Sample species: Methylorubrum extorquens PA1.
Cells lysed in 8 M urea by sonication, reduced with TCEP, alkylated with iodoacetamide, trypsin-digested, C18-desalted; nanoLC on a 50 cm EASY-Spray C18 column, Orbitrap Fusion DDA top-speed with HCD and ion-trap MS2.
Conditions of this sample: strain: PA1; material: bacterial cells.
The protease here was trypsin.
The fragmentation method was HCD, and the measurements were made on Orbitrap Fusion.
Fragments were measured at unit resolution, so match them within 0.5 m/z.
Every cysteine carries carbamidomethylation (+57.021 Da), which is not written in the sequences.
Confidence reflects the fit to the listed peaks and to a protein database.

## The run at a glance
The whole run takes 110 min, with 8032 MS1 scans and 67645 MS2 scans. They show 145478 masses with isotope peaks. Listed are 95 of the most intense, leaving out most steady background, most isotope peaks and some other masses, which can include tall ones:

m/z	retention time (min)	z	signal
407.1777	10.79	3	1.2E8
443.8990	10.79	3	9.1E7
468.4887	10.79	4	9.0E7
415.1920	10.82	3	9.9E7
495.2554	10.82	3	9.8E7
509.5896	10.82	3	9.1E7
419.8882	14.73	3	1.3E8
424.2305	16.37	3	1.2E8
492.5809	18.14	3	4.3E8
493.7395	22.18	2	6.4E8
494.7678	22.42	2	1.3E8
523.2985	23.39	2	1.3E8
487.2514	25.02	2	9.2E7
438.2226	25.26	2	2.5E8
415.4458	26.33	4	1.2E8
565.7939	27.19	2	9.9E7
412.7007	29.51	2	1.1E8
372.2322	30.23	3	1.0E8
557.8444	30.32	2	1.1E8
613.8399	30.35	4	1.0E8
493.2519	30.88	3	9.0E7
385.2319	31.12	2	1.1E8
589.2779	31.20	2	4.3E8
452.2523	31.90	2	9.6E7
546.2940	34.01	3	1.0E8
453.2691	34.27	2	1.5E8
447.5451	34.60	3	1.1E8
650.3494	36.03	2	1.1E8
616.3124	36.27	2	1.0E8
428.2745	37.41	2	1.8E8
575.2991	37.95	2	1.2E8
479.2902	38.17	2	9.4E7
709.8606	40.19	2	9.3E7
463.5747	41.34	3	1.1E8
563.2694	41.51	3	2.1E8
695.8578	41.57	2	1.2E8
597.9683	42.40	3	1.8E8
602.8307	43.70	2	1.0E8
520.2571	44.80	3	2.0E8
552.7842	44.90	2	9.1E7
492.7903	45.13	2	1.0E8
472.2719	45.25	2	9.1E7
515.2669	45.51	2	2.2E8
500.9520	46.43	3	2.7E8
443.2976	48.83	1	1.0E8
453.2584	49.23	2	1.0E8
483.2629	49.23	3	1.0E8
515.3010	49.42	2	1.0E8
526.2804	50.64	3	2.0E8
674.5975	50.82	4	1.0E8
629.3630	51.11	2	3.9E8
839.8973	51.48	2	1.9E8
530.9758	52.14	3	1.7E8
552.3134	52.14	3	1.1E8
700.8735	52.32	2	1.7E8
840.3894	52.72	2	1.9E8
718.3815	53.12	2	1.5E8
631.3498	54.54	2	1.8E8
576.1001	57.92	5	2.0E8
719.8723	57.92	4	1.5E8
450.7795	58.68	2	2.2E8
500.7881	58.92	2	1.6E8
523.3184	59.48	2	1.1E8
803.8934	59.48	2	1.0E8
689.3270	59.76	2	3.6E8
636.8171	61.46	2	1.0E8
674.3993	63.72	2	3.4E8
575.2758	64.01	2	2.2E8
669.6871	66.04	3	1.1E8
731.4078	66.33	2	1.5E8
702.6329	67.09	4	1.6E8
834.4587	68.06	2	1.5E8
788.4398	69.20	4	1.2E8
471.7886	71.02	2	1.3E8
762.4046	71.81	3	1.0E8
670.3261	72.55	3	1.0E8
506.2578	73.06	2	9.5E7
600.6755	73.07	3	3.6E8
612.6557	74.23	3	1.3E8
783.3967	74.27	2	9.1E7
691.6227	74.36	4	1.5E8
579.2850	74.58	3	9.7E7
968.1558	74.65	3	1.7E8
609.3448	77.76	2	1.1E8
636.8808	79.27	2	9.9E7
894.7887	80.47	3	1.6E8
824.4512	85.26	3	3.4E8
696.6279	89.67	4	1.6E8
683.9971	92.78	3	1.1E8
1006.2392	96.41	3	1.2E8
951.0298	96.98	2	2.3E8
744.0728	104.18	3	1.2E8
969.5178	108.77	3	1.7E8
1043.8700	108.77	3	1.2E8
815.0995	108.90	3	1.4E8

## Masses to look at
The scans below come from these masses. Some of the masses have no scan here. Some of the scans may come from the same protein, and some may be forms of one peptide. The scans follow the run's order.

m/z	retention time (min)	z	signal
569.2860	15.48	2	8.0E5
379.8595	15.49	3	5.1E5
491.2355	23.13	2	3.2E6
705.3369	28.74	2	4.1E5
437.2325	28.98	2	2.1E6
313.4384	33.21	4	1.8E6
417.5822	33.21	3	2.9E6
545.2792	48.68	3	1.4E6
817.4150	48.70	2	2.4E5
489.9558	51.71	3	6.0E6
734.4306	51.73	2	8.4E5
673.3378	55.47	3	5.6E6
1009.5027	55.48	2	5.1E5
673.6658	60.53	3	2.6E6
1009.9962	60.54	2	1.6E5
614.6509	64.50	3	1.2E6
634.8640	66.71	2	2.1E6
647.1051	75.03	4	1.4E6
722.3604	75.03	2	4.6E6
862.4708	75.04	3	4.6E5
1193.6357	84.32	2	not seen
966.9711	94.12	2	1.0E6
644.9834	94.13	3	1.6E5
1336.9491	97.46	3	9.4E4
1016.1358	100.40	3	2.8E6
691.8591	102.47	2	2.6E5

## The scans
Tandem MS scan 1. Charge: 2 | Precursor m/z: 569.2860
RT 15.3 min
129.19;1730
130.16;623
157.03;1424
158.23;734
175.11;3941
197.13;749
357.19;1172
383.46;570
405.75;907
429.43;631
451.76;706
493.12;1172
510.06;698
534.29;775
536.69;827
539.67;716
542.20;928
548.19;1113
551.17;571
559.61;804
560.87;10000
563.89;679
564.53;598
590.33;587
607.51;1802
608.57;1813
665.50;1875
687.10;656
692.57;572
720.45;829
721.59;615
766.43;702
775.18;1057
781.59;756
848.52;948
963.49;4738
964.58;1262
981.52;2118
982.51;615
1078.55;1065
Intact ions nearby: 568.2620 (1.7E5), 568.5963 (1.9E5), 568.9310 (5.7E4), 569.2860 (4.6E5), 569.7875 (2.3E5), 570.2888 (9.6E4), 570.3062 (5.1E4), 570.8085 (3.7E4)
Peptide matches:
1. RAESYLQDR 0.99
From: Formylmethanofuran dehydrogenase subunit A (Mext_1826, A0ABF7PFH0, Methylorubrum extorquens)
Annotation: 963.49: b8+ | 175.11: y1+ | 981.52: y8+ | 607.51: b5+ | 129.19: a1+ | 964.58: b8+ iso1 | 357.19: b3+ | 848.52: b7+ | 720.45: b6+ | 781.59: y6+ | 982.51: y8+ iso1 | 590.33: b5-NH3+

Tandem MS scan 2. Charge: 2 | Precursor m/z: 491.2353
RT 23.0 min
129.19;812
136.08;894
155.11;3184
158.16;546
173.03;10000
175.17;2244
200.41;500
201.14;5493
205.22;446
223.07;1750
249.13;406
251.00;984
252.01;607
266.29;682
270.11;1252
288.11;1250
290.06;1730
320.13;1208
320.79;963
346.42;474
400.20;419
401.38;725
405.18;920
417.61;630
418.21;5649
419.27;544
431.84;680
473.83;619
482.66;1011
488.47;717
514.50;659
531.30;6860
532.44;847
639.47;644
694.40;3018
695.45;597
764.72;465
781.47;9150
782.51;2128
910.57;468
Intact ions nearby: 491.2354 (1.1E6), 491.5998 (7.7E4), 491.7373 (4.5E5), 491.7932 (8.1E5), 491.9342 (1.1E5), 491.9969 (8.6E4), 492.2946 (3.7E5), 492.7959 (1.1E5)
Against scan 1, the neutral mass is about 156.10 Da lighter. The peaks in common include scan 1's y1+ and y6+. Moved by the same mass: that scan's b3+ to 201.14 (b2+ here).
Peptide matches:
1. AESYLQDR 0.99
From: Formylmethanofuran dehydrogenase subunit A (Mext_1826, A0ABF7PFH0, Methylorubrum extorquens)
Annotation: 173.03: a2+ | 781.47: y6+ | 531.30: y4+ | 418.21: y3+ | 201.14: b2+ | 694.40: y5+ | 175.17: y1+ | 782.51: y6+ iso1 | 290.06: y2+ | 270.11: b3-H2O+ | 288.11: b3+ | 136.08: Y immonium | 532.44: y4+ iso1 | 266.29: y4++ | 695.45: y5+ iso1 | 158.16: y1-NH3+ | 419.27: y3+ iso1 | 910.57: y7+ | 400.20: y3-H2O+

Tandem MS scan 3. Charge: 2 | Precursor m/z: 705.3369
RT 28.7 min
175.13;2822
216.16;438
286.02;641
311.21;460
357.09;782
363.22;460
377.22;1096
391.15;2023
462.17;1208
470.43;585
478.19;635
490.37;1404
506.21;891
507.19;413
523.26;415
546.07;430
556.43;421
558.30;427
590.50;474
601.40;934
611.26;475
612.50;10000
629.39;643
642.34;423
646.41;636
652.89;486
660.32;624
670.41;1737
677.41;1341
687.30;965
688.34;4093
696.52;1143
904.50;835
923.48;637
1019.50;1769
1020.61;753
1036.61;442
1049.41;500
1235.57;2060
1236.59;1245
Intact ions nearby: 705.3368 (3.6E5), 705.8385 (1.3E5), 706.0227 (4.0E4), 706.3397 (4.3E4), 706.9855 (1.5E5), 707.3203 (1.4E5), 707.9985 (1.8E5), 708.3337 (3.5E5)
Peptide matches:
1. ADVAIYRDDTDR 0.99
From: Formylmethanofuran dehydrogenase subunit A (Mext_1826, A0ABF7PFH0, Methylorubrum extorquens)
Annotation: 612.50: y10++ | 175.13: y1+ | 1235.57: b11+ | 391.15: y3+ | 1019.50: b9+ | 1236.59: b11+ iso1 | 462.17: y7-H2O++ or y7-NH3++ | 696.52: prec-H2O++ | 506.21: y4+ | 904.50: b8+ | 357.09: b4+ | 1020.61: b9+ iso1 | 286.02: b3+ | 923.48: y7-NH3+ | 1036.61: y8-NH3+

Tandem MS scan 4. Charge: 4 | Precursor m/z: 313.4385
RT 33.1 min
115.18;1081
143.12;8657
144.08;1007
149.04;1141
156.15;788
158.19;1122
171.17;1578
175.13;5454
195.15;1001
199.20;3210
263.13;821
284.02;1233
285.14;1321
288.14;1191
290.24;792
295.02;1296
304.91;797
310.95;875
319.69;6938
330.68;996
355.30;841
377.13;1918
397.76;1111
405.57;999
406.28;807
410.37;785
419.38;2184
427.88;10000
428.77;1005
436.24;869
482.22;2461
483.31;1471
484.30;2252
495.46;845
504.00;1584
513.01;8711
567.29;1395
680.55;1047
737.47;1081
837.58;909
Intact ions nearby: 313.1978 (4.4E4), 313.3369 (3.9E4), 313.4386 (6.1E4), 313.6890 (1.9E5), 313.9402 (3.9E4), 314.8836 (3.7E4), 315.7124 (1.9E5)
Peptide matches:
1. LLGLTDRGHLR 0.99
From: Formylmethanofuran dehydrogenase subunit A (Mext_1826, A0ABF7PFH0, Methylorubrum extorquens)
Annotation: 427.88: y7++ | 513.01: y9++ | 319.69: y5++ | 175.13: y1+ | 199.20: a2+ | 482.22: y4+ or b9++ | 484.30: y8++ | 377.13: y6++ | 284.02: b3+ | 288.14: y2+

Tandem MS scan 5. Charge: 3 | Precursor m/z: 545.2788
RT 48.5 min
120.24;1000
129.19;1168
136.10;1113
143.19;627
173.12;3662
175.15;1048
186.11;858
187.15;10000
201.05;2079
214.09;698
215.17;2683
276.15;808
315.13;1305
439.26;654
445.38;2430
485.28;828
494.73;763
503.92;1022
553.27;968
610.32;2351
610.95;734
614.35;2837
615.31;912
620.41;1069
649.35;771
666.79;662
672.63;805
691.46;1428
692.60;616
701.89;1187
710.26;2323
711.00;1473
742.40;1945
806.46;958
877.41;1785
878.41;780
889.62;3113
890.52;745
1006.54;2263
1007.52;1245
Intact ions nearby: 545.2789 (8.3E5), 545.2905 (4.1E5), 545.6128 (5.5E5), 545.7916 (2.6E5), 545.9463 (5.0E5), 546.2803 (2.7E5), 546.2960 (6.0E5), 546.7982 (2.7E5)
Peptide matches:
1. TLSLNVEADAGMEKR 0.99
From: Formylmethanofuran dehydrogenase subunit A (Mext_1826, A0ABF7PFH0, Methylorubrum extorquens)
Annotation: 187.15: a2+ | 215.17: b2+ | 610.32: y11++ | 710.26: y13++ | 1006.54: y9+ | 877.41: y8+ | 691.46: y6+ | 1007.52: y9+ iso1 | 620.41: y5+ | 175.15: y1+ | 503.92: y9++ | 553.27: y10++ | 806.46: y7+ | 878.41: y8+ iso1 | 494.73: y9-H2O++ | 439.26: y8++ | 692.60: y6+ iso1

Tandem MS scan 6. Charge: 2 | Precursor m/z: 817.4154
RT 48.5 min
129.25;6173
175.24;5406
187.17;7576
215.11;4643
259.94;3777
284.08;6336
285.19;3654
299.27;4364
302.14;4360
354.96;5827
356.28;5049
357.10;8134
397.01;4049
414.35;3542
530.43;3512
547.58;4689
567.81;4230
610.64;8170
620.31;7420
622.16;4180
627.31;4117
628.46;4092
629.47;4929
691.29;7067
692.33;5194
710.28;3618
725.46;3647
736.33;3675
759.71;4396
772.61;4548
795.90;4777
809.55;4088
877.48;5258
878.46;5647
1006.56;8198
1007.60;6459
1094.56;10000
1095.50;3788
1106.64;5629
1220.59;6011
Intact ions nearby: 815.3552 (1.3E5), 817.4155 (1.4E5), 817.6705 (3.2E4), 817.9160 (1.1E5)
The same neutral mass as scan 5, in a different charge state and at about the same time. The peaks in common include that scan's b2+, y1+, y5+, y6+, y8+, y9+, y11++ and y13++.
Peptide matches:
1. TLSLNVEADAGMEKR 0.99
From: Formylmethanofuran dehydrogenase subunit A (Mext_1826, A0ABF7PFH0, Methylorubrum extorquens)
Annotation: 1006.56: y9+ | 610.64: y11++ | 187.17: a2+ | 620.31: y5+ | 691.29: y6+ | 1007.60: y9+ iso1 | 175.24: y1+ | 877.48: y8+ | 215.11: b2+ | 302.14: b3+ | 710.28: y13++

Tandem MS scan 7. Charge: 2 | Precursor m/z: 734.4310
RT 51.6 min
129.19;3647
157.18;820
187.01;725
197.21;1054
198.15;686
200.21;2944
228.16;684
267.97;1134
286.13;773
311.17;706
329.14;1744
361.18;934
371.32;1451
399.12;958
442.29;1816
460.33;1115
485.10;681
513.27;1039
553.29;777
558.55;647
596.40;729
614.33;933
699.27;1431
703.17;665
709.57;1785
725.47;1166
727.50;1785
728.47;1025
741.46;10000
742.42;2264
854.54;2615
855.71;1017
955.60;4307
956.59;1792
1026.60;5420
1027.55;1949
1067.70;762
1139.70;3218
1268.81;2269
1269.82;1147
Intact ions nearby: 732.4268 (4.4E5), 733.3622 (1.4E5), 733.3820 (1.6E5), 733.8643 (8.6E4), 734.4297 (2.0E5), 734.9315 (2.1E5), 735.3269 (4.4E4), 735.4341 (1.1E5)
Peptide matches:
1. AKEIATLPAIVGER 0.99
From: Formylmethanofuran dehydrogenase subunit A (Mext_1826, A0ABF7PFH0, Methylorubrum extorquens)
Annotation: 741.46: y7+ | 1026.60: y10+ | 955.60: y9+ | 1139.70: y11+ | 200.21: b2+ | 854.54: y8+ | 1268.81: y12+ | 742.42: y7+ iso1 | 1027.55: y10+ iso1 | 442.29: b4+ | 956.59: y9+ iso1 | 709.57: b7-H2O+ | 727.50: b7+ | 329.14: b3+ | 371.32: y7++ | 699.27: y13++ | 725.47: prec-H2O++ | 1269.82: y12+ iso1 | 460.33: y4+ | 513.27: b5+ | 728.47: b7+ iso1 | 855.71: y8+ iso1 | 361.18: y3+ | 614.33: b6+ | 157.18: y1-H2O+ | 286.13: y2-H2O+ | 596.40: b6-H2O+ | 311.17: b3-H2O+

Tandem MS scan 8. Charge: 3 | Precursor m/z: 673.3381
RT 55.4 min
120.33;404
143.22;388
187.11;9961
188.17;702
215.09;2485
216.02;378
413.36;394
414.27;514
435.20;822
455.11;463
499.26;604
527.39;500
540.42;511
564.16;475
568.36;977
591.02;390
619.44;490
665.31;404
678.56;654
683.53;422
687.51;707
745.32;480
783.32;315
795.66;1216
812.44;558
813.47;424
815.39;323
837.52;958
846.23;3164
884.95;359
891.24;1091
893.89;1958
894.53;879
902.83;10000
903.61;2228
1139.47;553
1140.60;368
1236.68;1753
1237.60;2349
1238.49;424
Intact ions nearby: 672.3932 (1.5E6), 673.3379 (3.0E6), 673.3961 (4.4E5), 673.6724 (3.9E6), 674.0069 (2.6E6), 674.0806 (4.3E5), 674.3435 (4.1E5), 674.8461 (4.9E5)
Peptide matches:
1. TILTTDHPNGGVFTEYPR 0.99
From: Formylmethanofuran dehydrogenase subunit A (Mext_1826, A0ABF7PFH0, Methylorubrum extorquens)
Annotation: 902.83: y16++ | 187.11: a2+ | 846.23: y15++ | 215.09: b2+ | 893.89: y16-NH3++ or y16-H2O++ | 1236.68: y11+ | 795.66: y14++ | 435.20: y3+ | 687.51: y12++ | 812.44: y6+ | 1139.47: y10+ | 564.16: y4+ | 665.31: y5+ | 1140.60: y10+ iso1 | 783.32: b15-H2O++

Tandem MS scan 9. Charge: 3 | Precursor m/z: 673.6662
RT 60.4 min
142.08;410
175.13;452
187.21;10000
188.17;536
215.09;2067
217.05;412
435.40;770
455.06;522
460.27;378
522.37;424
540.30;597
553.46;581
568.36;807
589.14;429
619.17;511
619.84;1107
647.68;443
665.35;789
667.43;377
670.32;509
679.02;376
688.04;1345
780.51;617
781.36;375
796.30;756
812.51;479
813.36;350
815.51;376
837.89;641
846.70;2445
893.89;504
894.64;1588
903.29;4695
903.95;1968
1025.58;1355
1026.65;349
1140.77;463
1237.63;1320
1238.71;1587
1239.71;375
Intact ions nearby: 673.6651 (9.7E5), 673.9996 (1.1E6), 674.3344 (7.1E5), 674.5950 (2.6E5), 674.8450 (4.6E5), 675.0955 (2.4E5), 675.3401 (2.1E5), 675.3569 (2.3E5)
Relative to scan 8, the neutral mass is about 0.98 Da heavier. The peaks in common include that scan's b2+, y3+, y5+, y6+, y15++ and y16++.
Peptide matches:
1. TILTTDHPN[Deamidated]GGVFTEYPR 0.95
From: Formylmethanofuran dehydrogenase subunit A (Mext_1826, A0ABF7PFH0, Methylorubrum extorquens)
Annotation: 187.21: a2+ | 903.29: y16++ | 846.70: y15++ | 215.09: b2+ | 1025.58: y9+ | 688.04: y12++ | 1237.63: y11+ | 665.35: y5+ | 435.40: y3+ | 812.51: y6+ | 175.13: y1+ | 679.02: y12-H2O++ | 1026.65: y9+ iso1

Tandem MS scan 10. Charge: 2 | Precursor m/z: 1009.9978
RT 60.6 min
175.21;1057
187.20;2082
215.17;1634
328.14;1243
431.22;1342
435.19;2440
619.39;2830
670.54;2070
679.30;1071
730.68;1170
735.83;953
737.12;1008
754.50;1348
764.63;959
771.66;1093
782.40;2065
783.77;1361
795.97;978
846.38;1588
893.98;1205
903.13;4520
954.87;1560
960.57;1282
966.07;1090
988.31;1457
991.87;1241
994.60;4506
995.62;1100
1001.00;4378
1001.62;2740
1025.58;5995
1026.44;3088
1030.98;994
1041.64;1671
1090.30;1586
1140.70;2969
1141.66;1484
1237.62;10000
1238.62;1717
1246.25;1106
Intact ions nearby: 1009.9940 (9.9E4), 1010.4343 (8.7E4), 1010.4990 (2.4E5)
The same neutral mass as scan 9, at another charge and at about the same time. Shared peaks include scan 9's b2+, y1+, y3+, y9+, y11+, y15++ and y16++.
Peptide matches:
1. TILTTDHPN[Deamidated]GGVFTEYPR 0.85
From: Formylmethanofuran dehydrogenase subunit A (Mext_1826, A0ABF7PFH0, Methylorubrum extorquens)
Annotation: 1237.62: y11+ | 1025.58: y9+ | 903.13: y16++ | 994.60: b9+ | 1001.00: prec-H2O++ | 1026.44: y9+ iso1 | 1140.70: y10+ | 619.39: y11++ | 435.19: y3+ | 187.20: a2+ | 782.40: b7+ | 1238.62: y11+ iso1 | 215.17: b2+ | 846.38: y15++ | 1141.66: y10+ iso1 | 754.50: a7+ | 328.14: b3+ | 893.98: y16-H2O++ | 995.62: b9+ iso1 | 175.21: y1+ | 795.97: y14++

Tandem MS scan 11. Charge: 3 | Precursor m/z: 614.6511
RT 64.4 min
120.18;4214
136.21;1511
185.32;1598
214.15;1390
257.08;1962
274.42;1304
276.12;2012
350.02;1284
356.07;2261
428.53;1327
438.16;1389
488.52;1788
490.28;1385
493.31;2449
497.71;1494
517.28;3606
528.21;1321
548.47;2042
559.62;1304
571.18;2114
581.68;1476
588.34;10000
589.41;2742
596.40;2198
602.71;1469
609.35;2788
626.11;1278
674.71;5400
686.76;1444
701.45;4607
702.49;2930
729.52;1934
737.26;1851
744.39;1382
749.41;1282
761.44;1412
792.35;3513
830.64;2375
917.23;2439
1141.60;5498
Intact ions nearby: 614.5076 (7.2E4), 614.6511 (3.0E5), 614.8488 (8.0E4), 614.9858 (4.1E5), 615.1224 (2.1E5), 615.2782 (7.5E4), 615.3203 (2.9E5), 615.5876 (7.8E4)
Peptide matches:
1. IEREYSFSEIAQLTR 0.99
From: Formylmethanofuran dehydrogenase subunit A (Mext_1826, A0ABF7PFH0, Methylorubrum extorquens)
Annotation: 588.34: y5+ | 1141.60: b9+ | 701.45: y6+ | 120.18: F immonium | 517.28: y4+ | 589.41: y5+ iso1 | 276.12: y2+ | 136.21: Y immonium | 497.71: b8-H2O++ | 761.44: b6-NH3+ | 528.21: b4+

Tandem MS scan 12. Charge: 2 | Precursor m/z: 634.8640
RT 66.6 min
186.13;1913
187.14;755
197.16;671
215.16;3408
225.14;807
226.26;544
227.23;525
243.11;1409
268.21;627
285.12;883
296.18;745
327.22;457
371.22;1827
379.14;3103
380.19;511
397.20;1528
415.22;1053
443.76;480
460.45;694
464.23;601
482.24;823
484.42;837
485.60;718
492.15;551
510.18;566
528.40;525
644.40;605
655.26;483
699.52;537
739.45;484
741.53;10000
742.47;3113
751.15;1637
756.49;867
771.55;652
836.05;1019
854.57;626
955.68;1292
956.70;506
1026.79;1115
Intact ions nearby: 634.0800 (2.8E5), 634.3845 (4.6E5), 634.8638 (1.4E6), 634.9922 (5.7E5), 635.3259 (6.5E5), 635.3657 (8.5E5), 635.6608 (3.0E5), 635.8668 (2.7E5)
Compared with scan 7, this peptide measures about 199.13 Da lighter. The peaks in common include that scan's y4+, y7+, y7++, y8+, y9+ and y10+. Moved by the same mass: scan 7's b4+ to 243.11 (b2+ here), b6+ to 415.22 (b4+ here), b7+ to 528.40 (b5+ here).
Peptide matches:
1. EIATLPAIVGER 0.99
From: Formylmethanofuran dehydrogenase subunit A (Mext_1826, A0ABF7PFH0, Methylorubrum extorquens)
Annotation: 741.53: y7+ | 215.16: a2+ | 742.47: y7+ iso1 | 371.22: y7++ | 397.20: b4-H2O+ | 243.11: b2+ | 955.68: y9+ | 1026.79: y10+ | 415.22: b4+ | 225.14: b2-H2O+ | 296.18: b3-H2O+ | 460.45: y4+ | 854.57: y8+ | 644.40: y6+ | 528.40: b5+ | 956.70: y9+ iso1

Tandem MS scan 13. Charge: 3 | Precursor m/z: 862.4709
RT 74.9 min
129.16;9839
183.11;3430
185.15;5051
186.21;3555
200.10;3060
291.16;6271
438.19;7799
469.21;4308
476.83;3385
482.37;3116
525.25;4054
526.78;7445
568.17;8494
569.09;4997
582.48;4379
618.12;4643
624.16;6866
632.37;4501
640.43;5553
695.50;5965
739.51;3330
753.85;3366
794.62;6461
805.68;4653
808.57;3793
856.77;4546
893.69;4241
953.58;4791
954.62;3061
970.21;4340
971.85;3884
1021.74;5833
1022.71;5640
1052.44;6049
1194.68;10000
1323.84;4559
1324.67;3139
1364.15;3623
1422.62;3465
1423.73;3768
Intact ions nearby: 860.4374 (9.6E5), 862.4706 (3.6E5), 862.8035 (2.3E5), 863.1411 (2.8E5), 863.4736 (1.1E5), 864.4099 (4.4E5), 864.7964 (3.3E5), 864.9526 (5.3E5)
Peptide matches:
1. AKLVLKDGQPIVEDGEVVAWFSGK 0.99
From: Formylmethanofuran dehydrogenase subunit A (Mext_1826, A0ABF7PFH0, Methylorubrum extorquens)
Annotation: 1194.68: y11+ | 129.16: y1-H2O+ | 438.19: y4+ | 794.62: y7+ | 291.16: y3+ | 695.50: y6+ | 953.58: b9+ | 1323.84: y12+ | 856.77: prec-H2O+++ | 632.37: b12++ | 582.48: b11++ | 893.69: y8+ | 1423.73: y13+ iso1 | 1422.62: y13+ | 753.85: b14++ | 1324.67: y12+ iso1 | 954.62: b9+ iso1 | 200.10: b2+

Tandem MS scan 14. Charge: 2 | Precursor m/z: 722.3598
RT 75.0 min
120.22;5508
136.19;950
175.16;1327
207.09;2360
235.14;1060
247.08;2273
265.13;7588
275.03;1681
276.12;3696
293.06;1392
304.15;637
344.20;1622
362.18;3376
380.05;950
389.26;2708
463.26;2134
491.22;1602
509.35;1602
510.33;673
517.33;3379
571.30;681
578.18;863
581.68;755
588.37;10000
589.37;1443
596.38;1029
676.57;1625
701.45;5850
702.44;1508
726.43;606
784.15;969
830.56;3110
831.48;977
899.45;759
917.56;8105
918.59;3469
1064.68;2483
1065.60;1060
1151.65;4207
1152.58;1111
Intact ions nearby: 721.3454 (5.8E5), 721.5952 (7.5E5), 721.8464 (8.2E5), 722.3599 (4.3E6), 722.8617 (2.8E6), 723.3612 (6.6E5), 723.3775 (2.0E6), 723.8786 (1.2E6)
Compared with scan 11, this peptide measures about 398.23 Da lighter. Shared peaks include that scan's y2+, y4+, y5+ and y6+.
Peptide matches:
1. EYSFSEIAQLTR 0.99
From: Formylmethanofuran dehydrogenase subunit A (Mext_1826, A0ABF7PFH0, Methylorubrum extorquens)
Annotation: 588.37: y5+ | 917.56: y8+ | 265.13: a2+ | 701.45: y6+ | 120.22: F immonium | 1151.65: y10+ | 276.12: y2+ | 918.59: y8+ iso1 | 517.33: y4+ | 362.18: b3-H2O+ | 830.56: y7+ | 389.26: y3+ | 1064.68: y9+ | 275.03: b2-H2O+ | 509.35: b4-H2O+ | 702.44: y6+ iso1 | 589.37: y5+ iso1 | 293.06: b2+ | 175.16: y1+ | 1152.58: y10+ iso1 | 1065.60: y9+ iso1 | 596.38: b5-H2O+ | 831.48: y7+ iso1 | 136.19: Y immonium | 380.05: b3+ | 571.30: y5-NH3+ | 510.33: b4-H2O+ iso1 | 726.43: b6-NH3+

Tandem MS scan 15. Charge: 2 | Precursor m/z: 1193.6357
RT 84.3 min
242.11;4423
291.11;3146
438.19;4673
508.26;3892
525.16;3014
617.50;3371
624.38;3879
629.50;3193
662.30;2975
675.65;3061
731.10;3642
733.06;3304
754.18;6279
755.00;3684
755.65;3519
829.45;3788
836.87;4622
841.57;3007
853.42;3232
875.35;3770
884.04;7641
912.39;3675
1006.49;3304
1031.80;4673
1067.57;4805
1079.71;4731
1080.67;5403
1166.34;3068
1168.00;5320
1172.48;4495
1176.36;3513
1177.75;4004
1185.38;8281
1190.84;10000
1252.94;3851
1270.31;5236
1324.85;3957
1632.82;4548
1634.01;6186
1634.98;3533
Peptide matches:
1. LVLKDGQPIVEDGEVVAWFSGK 0.90
From: Formylmethanofuran dehydrogenase subunit A (Mext_1826, A0ABF7PFH0, Methylorubrum extorquens)
Annotation: 1079.71: y10+ | 438.19: y4+ | 1632.82: y15+ | 624.38: y5+ | 291.11: y3+ | 662.30: y12++

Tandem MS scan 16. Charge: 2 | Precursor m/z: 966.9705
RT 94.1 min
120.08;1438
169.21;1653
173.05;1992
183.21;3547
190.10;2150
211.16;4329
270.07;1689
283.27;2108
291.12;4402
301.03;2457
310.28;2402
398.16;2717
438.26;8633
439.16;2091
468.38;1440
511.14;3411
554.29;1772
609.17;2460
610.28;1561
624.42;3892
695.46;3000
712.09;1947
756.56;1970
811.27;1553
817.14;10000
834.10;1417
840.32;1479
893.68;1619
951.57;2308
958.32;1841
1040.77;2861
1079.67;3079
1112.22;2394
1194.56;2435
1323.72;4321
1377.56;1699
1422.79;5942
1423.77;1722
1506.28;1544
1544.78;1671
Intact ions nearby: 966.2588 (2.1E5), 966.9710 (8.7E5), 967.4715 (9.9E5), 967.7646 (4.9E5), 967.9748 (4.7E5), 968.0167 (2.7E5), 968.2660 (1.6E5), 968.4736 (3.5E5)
Against scan 15, this peptide measures about 453.33 Da lighter. Shared peaks include that scan's y3+, y4+, y5+ and y10+.
Peptide matches:
1. DGQPIVEDGEVVAWFSGK 0.99
From: Formylmethanofuran dehydrogenase subunit A (Mext_1826, A0ABF7PFH0, Methylorubrum extorquens)
Annotation: 817.14: y15++ | 438.26: y4+ | 1422.79: y13+ | 291.12: y3+ | 1323.72: y12+ | 624.42: y5+ | 511.14: b5+ | 1079.67: y10+ | 695.46: y6+ | 398.16: b4+ | 301.03: b3+ | 1194.56: y11+ | 283.27: b3-H2O+ | 439.16: y4+ iso1 | 173.05: b2+ | 712.09: y13++ | 958.32: prec-H2O++ | 1423.77: y13+ iso1 | 893.68: y8+ | 120.08: F immonium

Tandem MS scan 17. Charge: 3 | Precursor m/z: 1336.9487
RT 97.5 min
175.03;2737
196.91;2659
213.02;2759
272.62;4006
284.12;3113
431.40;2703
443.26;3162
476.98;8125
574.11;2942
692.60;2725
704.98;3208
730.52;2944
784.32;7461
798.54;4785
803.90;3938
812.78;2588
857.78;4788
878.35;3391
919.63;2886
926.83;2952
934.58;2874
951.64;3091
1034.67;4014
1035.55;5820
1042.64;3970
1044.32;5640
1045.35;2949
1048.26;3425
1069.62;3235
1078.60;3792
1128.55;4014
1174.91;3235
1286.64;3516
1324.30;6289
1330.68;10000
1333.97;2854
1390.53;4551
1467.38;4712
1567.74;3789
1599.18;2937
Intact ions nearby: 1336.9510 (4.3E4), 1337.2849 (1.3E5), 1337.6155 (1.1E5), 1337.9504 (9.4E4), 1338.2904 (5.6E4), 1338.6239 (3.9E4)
Peptide matches:
1. AESYLQDRFGAGLDTFAVPDAAFPENTGTFEDVACRA 0.60
From: Formylmethanofuran dehydrogenase subunit A (Mext_1826, A0ABF7PFH0, Methylorubrum extorquens), if the peptide is right
Annotation: 476.98: y4+ | 1034.67: y19++ | 704.98: b13++ | 919.63: y17-H2O++ | 692.60: b6+ | 812.78: b15++

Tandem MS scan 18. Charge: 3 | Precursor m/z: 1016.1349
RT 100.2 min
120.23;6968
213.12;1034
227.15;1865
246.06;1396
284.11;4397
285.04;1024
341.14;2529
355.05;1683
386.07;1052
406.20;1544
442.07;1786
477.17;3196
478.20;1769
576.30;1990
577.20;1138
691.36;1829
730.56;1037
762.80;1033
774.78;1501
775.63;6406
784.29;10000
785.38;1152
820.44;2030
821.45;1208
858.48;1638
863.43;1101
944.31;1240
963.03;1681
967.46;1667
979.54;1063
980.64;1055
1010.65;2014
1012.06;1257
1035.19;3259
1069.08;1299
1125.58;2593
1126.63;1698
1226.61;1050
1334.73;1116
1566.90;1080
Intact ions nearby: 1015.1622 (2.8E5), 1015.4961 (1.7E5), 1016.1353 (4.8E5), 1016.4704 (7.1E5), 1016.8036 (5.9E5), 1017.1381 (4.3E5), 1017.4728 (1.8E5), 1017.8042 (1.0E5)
Peptide matches:
1. FGAGLDTFAVPDAAFPENTGTFEDVACRA 0.90
From: Formylmethanofuran dehydrogenase subunit A (Mext_1826, A0ABF7PFH0, Methylorubrum extorquens)
Annotation: 784.29: y14++ | 120.23: F immonium | 477.17: y4+ | 1125.58: y10+ | 820.44: y7+ | 576.30: y5+ | 691.36: y6+ | 1126.63: y10+ iso1 | 967.46: y8+ | 406.20: y3+ | 246.06: y2+ | 821.45: y7+ iso1 | 863.43: b9-NH3+ | 979.54: b10+ | 1226.61: y11+

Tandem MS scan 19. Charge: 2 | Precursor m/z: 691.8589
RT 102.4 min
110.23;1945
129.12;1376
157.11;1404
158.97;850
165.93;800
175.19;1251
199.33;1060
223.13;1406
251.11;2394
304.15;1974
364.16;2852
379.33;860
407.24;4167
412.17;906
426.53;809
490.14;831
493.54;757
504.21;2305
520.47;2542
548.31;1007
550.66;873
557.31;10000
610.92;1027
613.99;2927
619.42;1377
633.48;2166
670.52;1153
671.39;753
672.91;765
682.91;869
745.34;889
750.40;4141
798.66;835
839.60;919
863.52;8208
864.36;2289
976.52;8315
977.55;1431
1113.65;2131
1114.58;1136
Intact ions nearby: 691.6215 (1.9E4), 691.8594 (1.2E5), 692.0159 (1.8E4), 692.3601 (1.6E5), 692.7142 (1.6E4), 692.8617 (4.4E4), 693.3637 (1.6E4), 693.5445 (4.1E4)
Peptide matches:
1. [Carbamyl]-IIHLLMDAEER 0.90
From: Formylmethanofuran dehydrogenase subunit A (Mext_1826, A0ABF7PFH0, Methylorubrum extorquens)
Annotation: 557.31: y9++ | 976.52: y8+ | 863.52: y7+ | 407.24: b3+ | 750.40: y6+ | 613.99: y10++ | 520.47: b4+ | 504.21: y4+ | 864.36: y7+ iso1 | 633.48: b5+ | 1113.65: y9+ | 304.15: y2+ | 110.23: H immonium | 977.55: y8+ iso1 | 157.11: b1+ | 619.42: y5+ | 129.12: a1+ | 175.19: y1+ | 1114.58: y9+ iso1 | 682.91: prec-H2O++ | 379.33: a3+

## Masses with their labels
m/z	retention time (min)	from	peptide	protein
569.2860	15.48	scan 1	RAESYLQDR	Formylmethanofuran dehydrogenase subunit A (A0ABF7PFH0)
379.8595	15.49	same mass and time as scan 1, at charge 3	RAESYLQDR	Formylmethanofuran dehydrogenase subunit A (A0ABF7PFH0)
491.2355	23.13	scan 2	AESYLQDR	Formylmethanofuran dehydrogenase subunit A (A0ABF7PFH0)
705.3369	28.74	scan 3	ADVAIYRDDTDR	Formylmethanofuran dehydrogenase subunit A (A0ABF7PFH0)
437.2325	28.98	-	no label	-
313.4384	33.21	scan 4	LLGLTDRGHLR	Formylmethanofuran dehydrogenase subunit A (A0ABF7PFH0)
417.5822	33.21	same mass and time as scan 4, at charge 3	LLGLTDRGHLR	Formylmethanofuran dehydrogenase subunit A (A0ABF7PFH0)
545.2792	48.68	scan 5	TLSLNVEADAGMEKR	Formylmethanofuran dehydrogenase subunit A (A0ABF7PFH0)
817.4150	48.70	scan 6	TLSLNVEADAGMEKR	Formylmethanofuran dehydrogenase subunit A (A0ABF7PFH0)
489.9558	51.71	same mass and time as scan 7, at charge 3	AKEIATLPAIVGER	Formylmethanofuran dehydrogenase subunit A (A0ABF7PFH0)
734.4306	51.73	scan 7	AKEIATLPAIVGER	Formylmethanofuran dehydrogenase subunit A (A0ABF7PFH0)
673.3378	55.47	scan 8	TILTTDHPNGGVFTEYPR	Formylmethanofuran dehydrogenase subunit A (A0ABF7PFH0)
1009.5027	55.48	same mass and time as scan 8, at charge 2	TILTTDHPNGGVFTEYPR	Formylmethanofuran dehydrogenase subunit A (A0ABF7PFH0)
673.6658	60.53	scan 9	TILTTDHPN[Deamidated]GGVFTEYPR	Formylmethanofuran dehydrogenase subunit A (A0ABF7PFH0)
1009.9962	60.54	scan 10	TILTTDHPN[Deamidated]GGVFTEYPR	Formylmethanofuran dehydrogenase subunit A (A0ABF7PFH0)
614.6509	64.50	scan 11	IEREYSFSEIAQLTR	Formylmethanofuran dehydrogenase subunit A (A0ABF7PFH0)
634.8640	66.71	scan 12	EIATLPAIVGER	Formylmethanofuran dehydrogenase subunit A (A0ABF7PFH0)
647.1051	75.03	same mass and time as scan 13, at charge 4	AKLVLKDGQPIVEDGEVVAWFSGK	Formylmethanofuran dehydrogenase subunit A (A0ABF7PFH0)
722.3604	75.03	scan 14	EYSFSEIAQLTR	Formylmethanofuran dehydrogenase subunit A (A0ABF7PFH0)
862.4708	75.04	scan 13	AKLVLKDGQPIVEDGEVVAWFSGK	Formylmethanofuran dehydrogenase subunit A (A0ABF7PFH0)
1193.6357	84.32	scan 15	LVLKDGQPIVEDGEVVAWFSGK	Formylmethanofuran dehydrogenase subunit A (A0ABF7PFH0)
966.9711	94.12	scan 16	DGQPIVEDGEVVAWFSGK	Formylmethanofuran dehydrogenase subunit A (A0ABF7PFH0)
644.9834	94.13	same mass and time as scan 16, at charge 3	DGQPIVEDGEVVAWFSGK	Formylmethanofuran dehydrogenase subunit A (A0ABF7PFH0)
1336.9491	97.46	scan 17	AESYLQDRFGAGLDTFAVPDAAFPENTGTFEDVACRA (uncertain)	Formylmethanofuran dehydrogenase subunit A (A0ABF7PFH0), if the peptide is right
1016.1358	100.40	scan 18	FGAGLDTFAVPDAAFPENTGTFEDVACRA	Formylmethanofuran dehydrogenase subunit A (A0ABF7PFH0)
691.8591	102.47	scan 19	[Carbamyl]-IIHLLMDAEER	Formylmethanofuran dehydrogenase subunit A (A0ABF7PFH0)

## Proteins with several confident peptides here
- Scans 1, 2, 3, 4, 5, 6, 7, 8, 9, 10, 11, 12, 13, 14, 15, 16, 18 and 19: 15 peptides of Formylmethanofuran dehydrogenase subunit A (Mext_1826, A0ABF7PFH0, Methylorubrum extorquens). These scans cover residues 372-414, 420-434, 440-450, 455-466 and 473-548 of its 548 residues. Scan 17 may belong here too.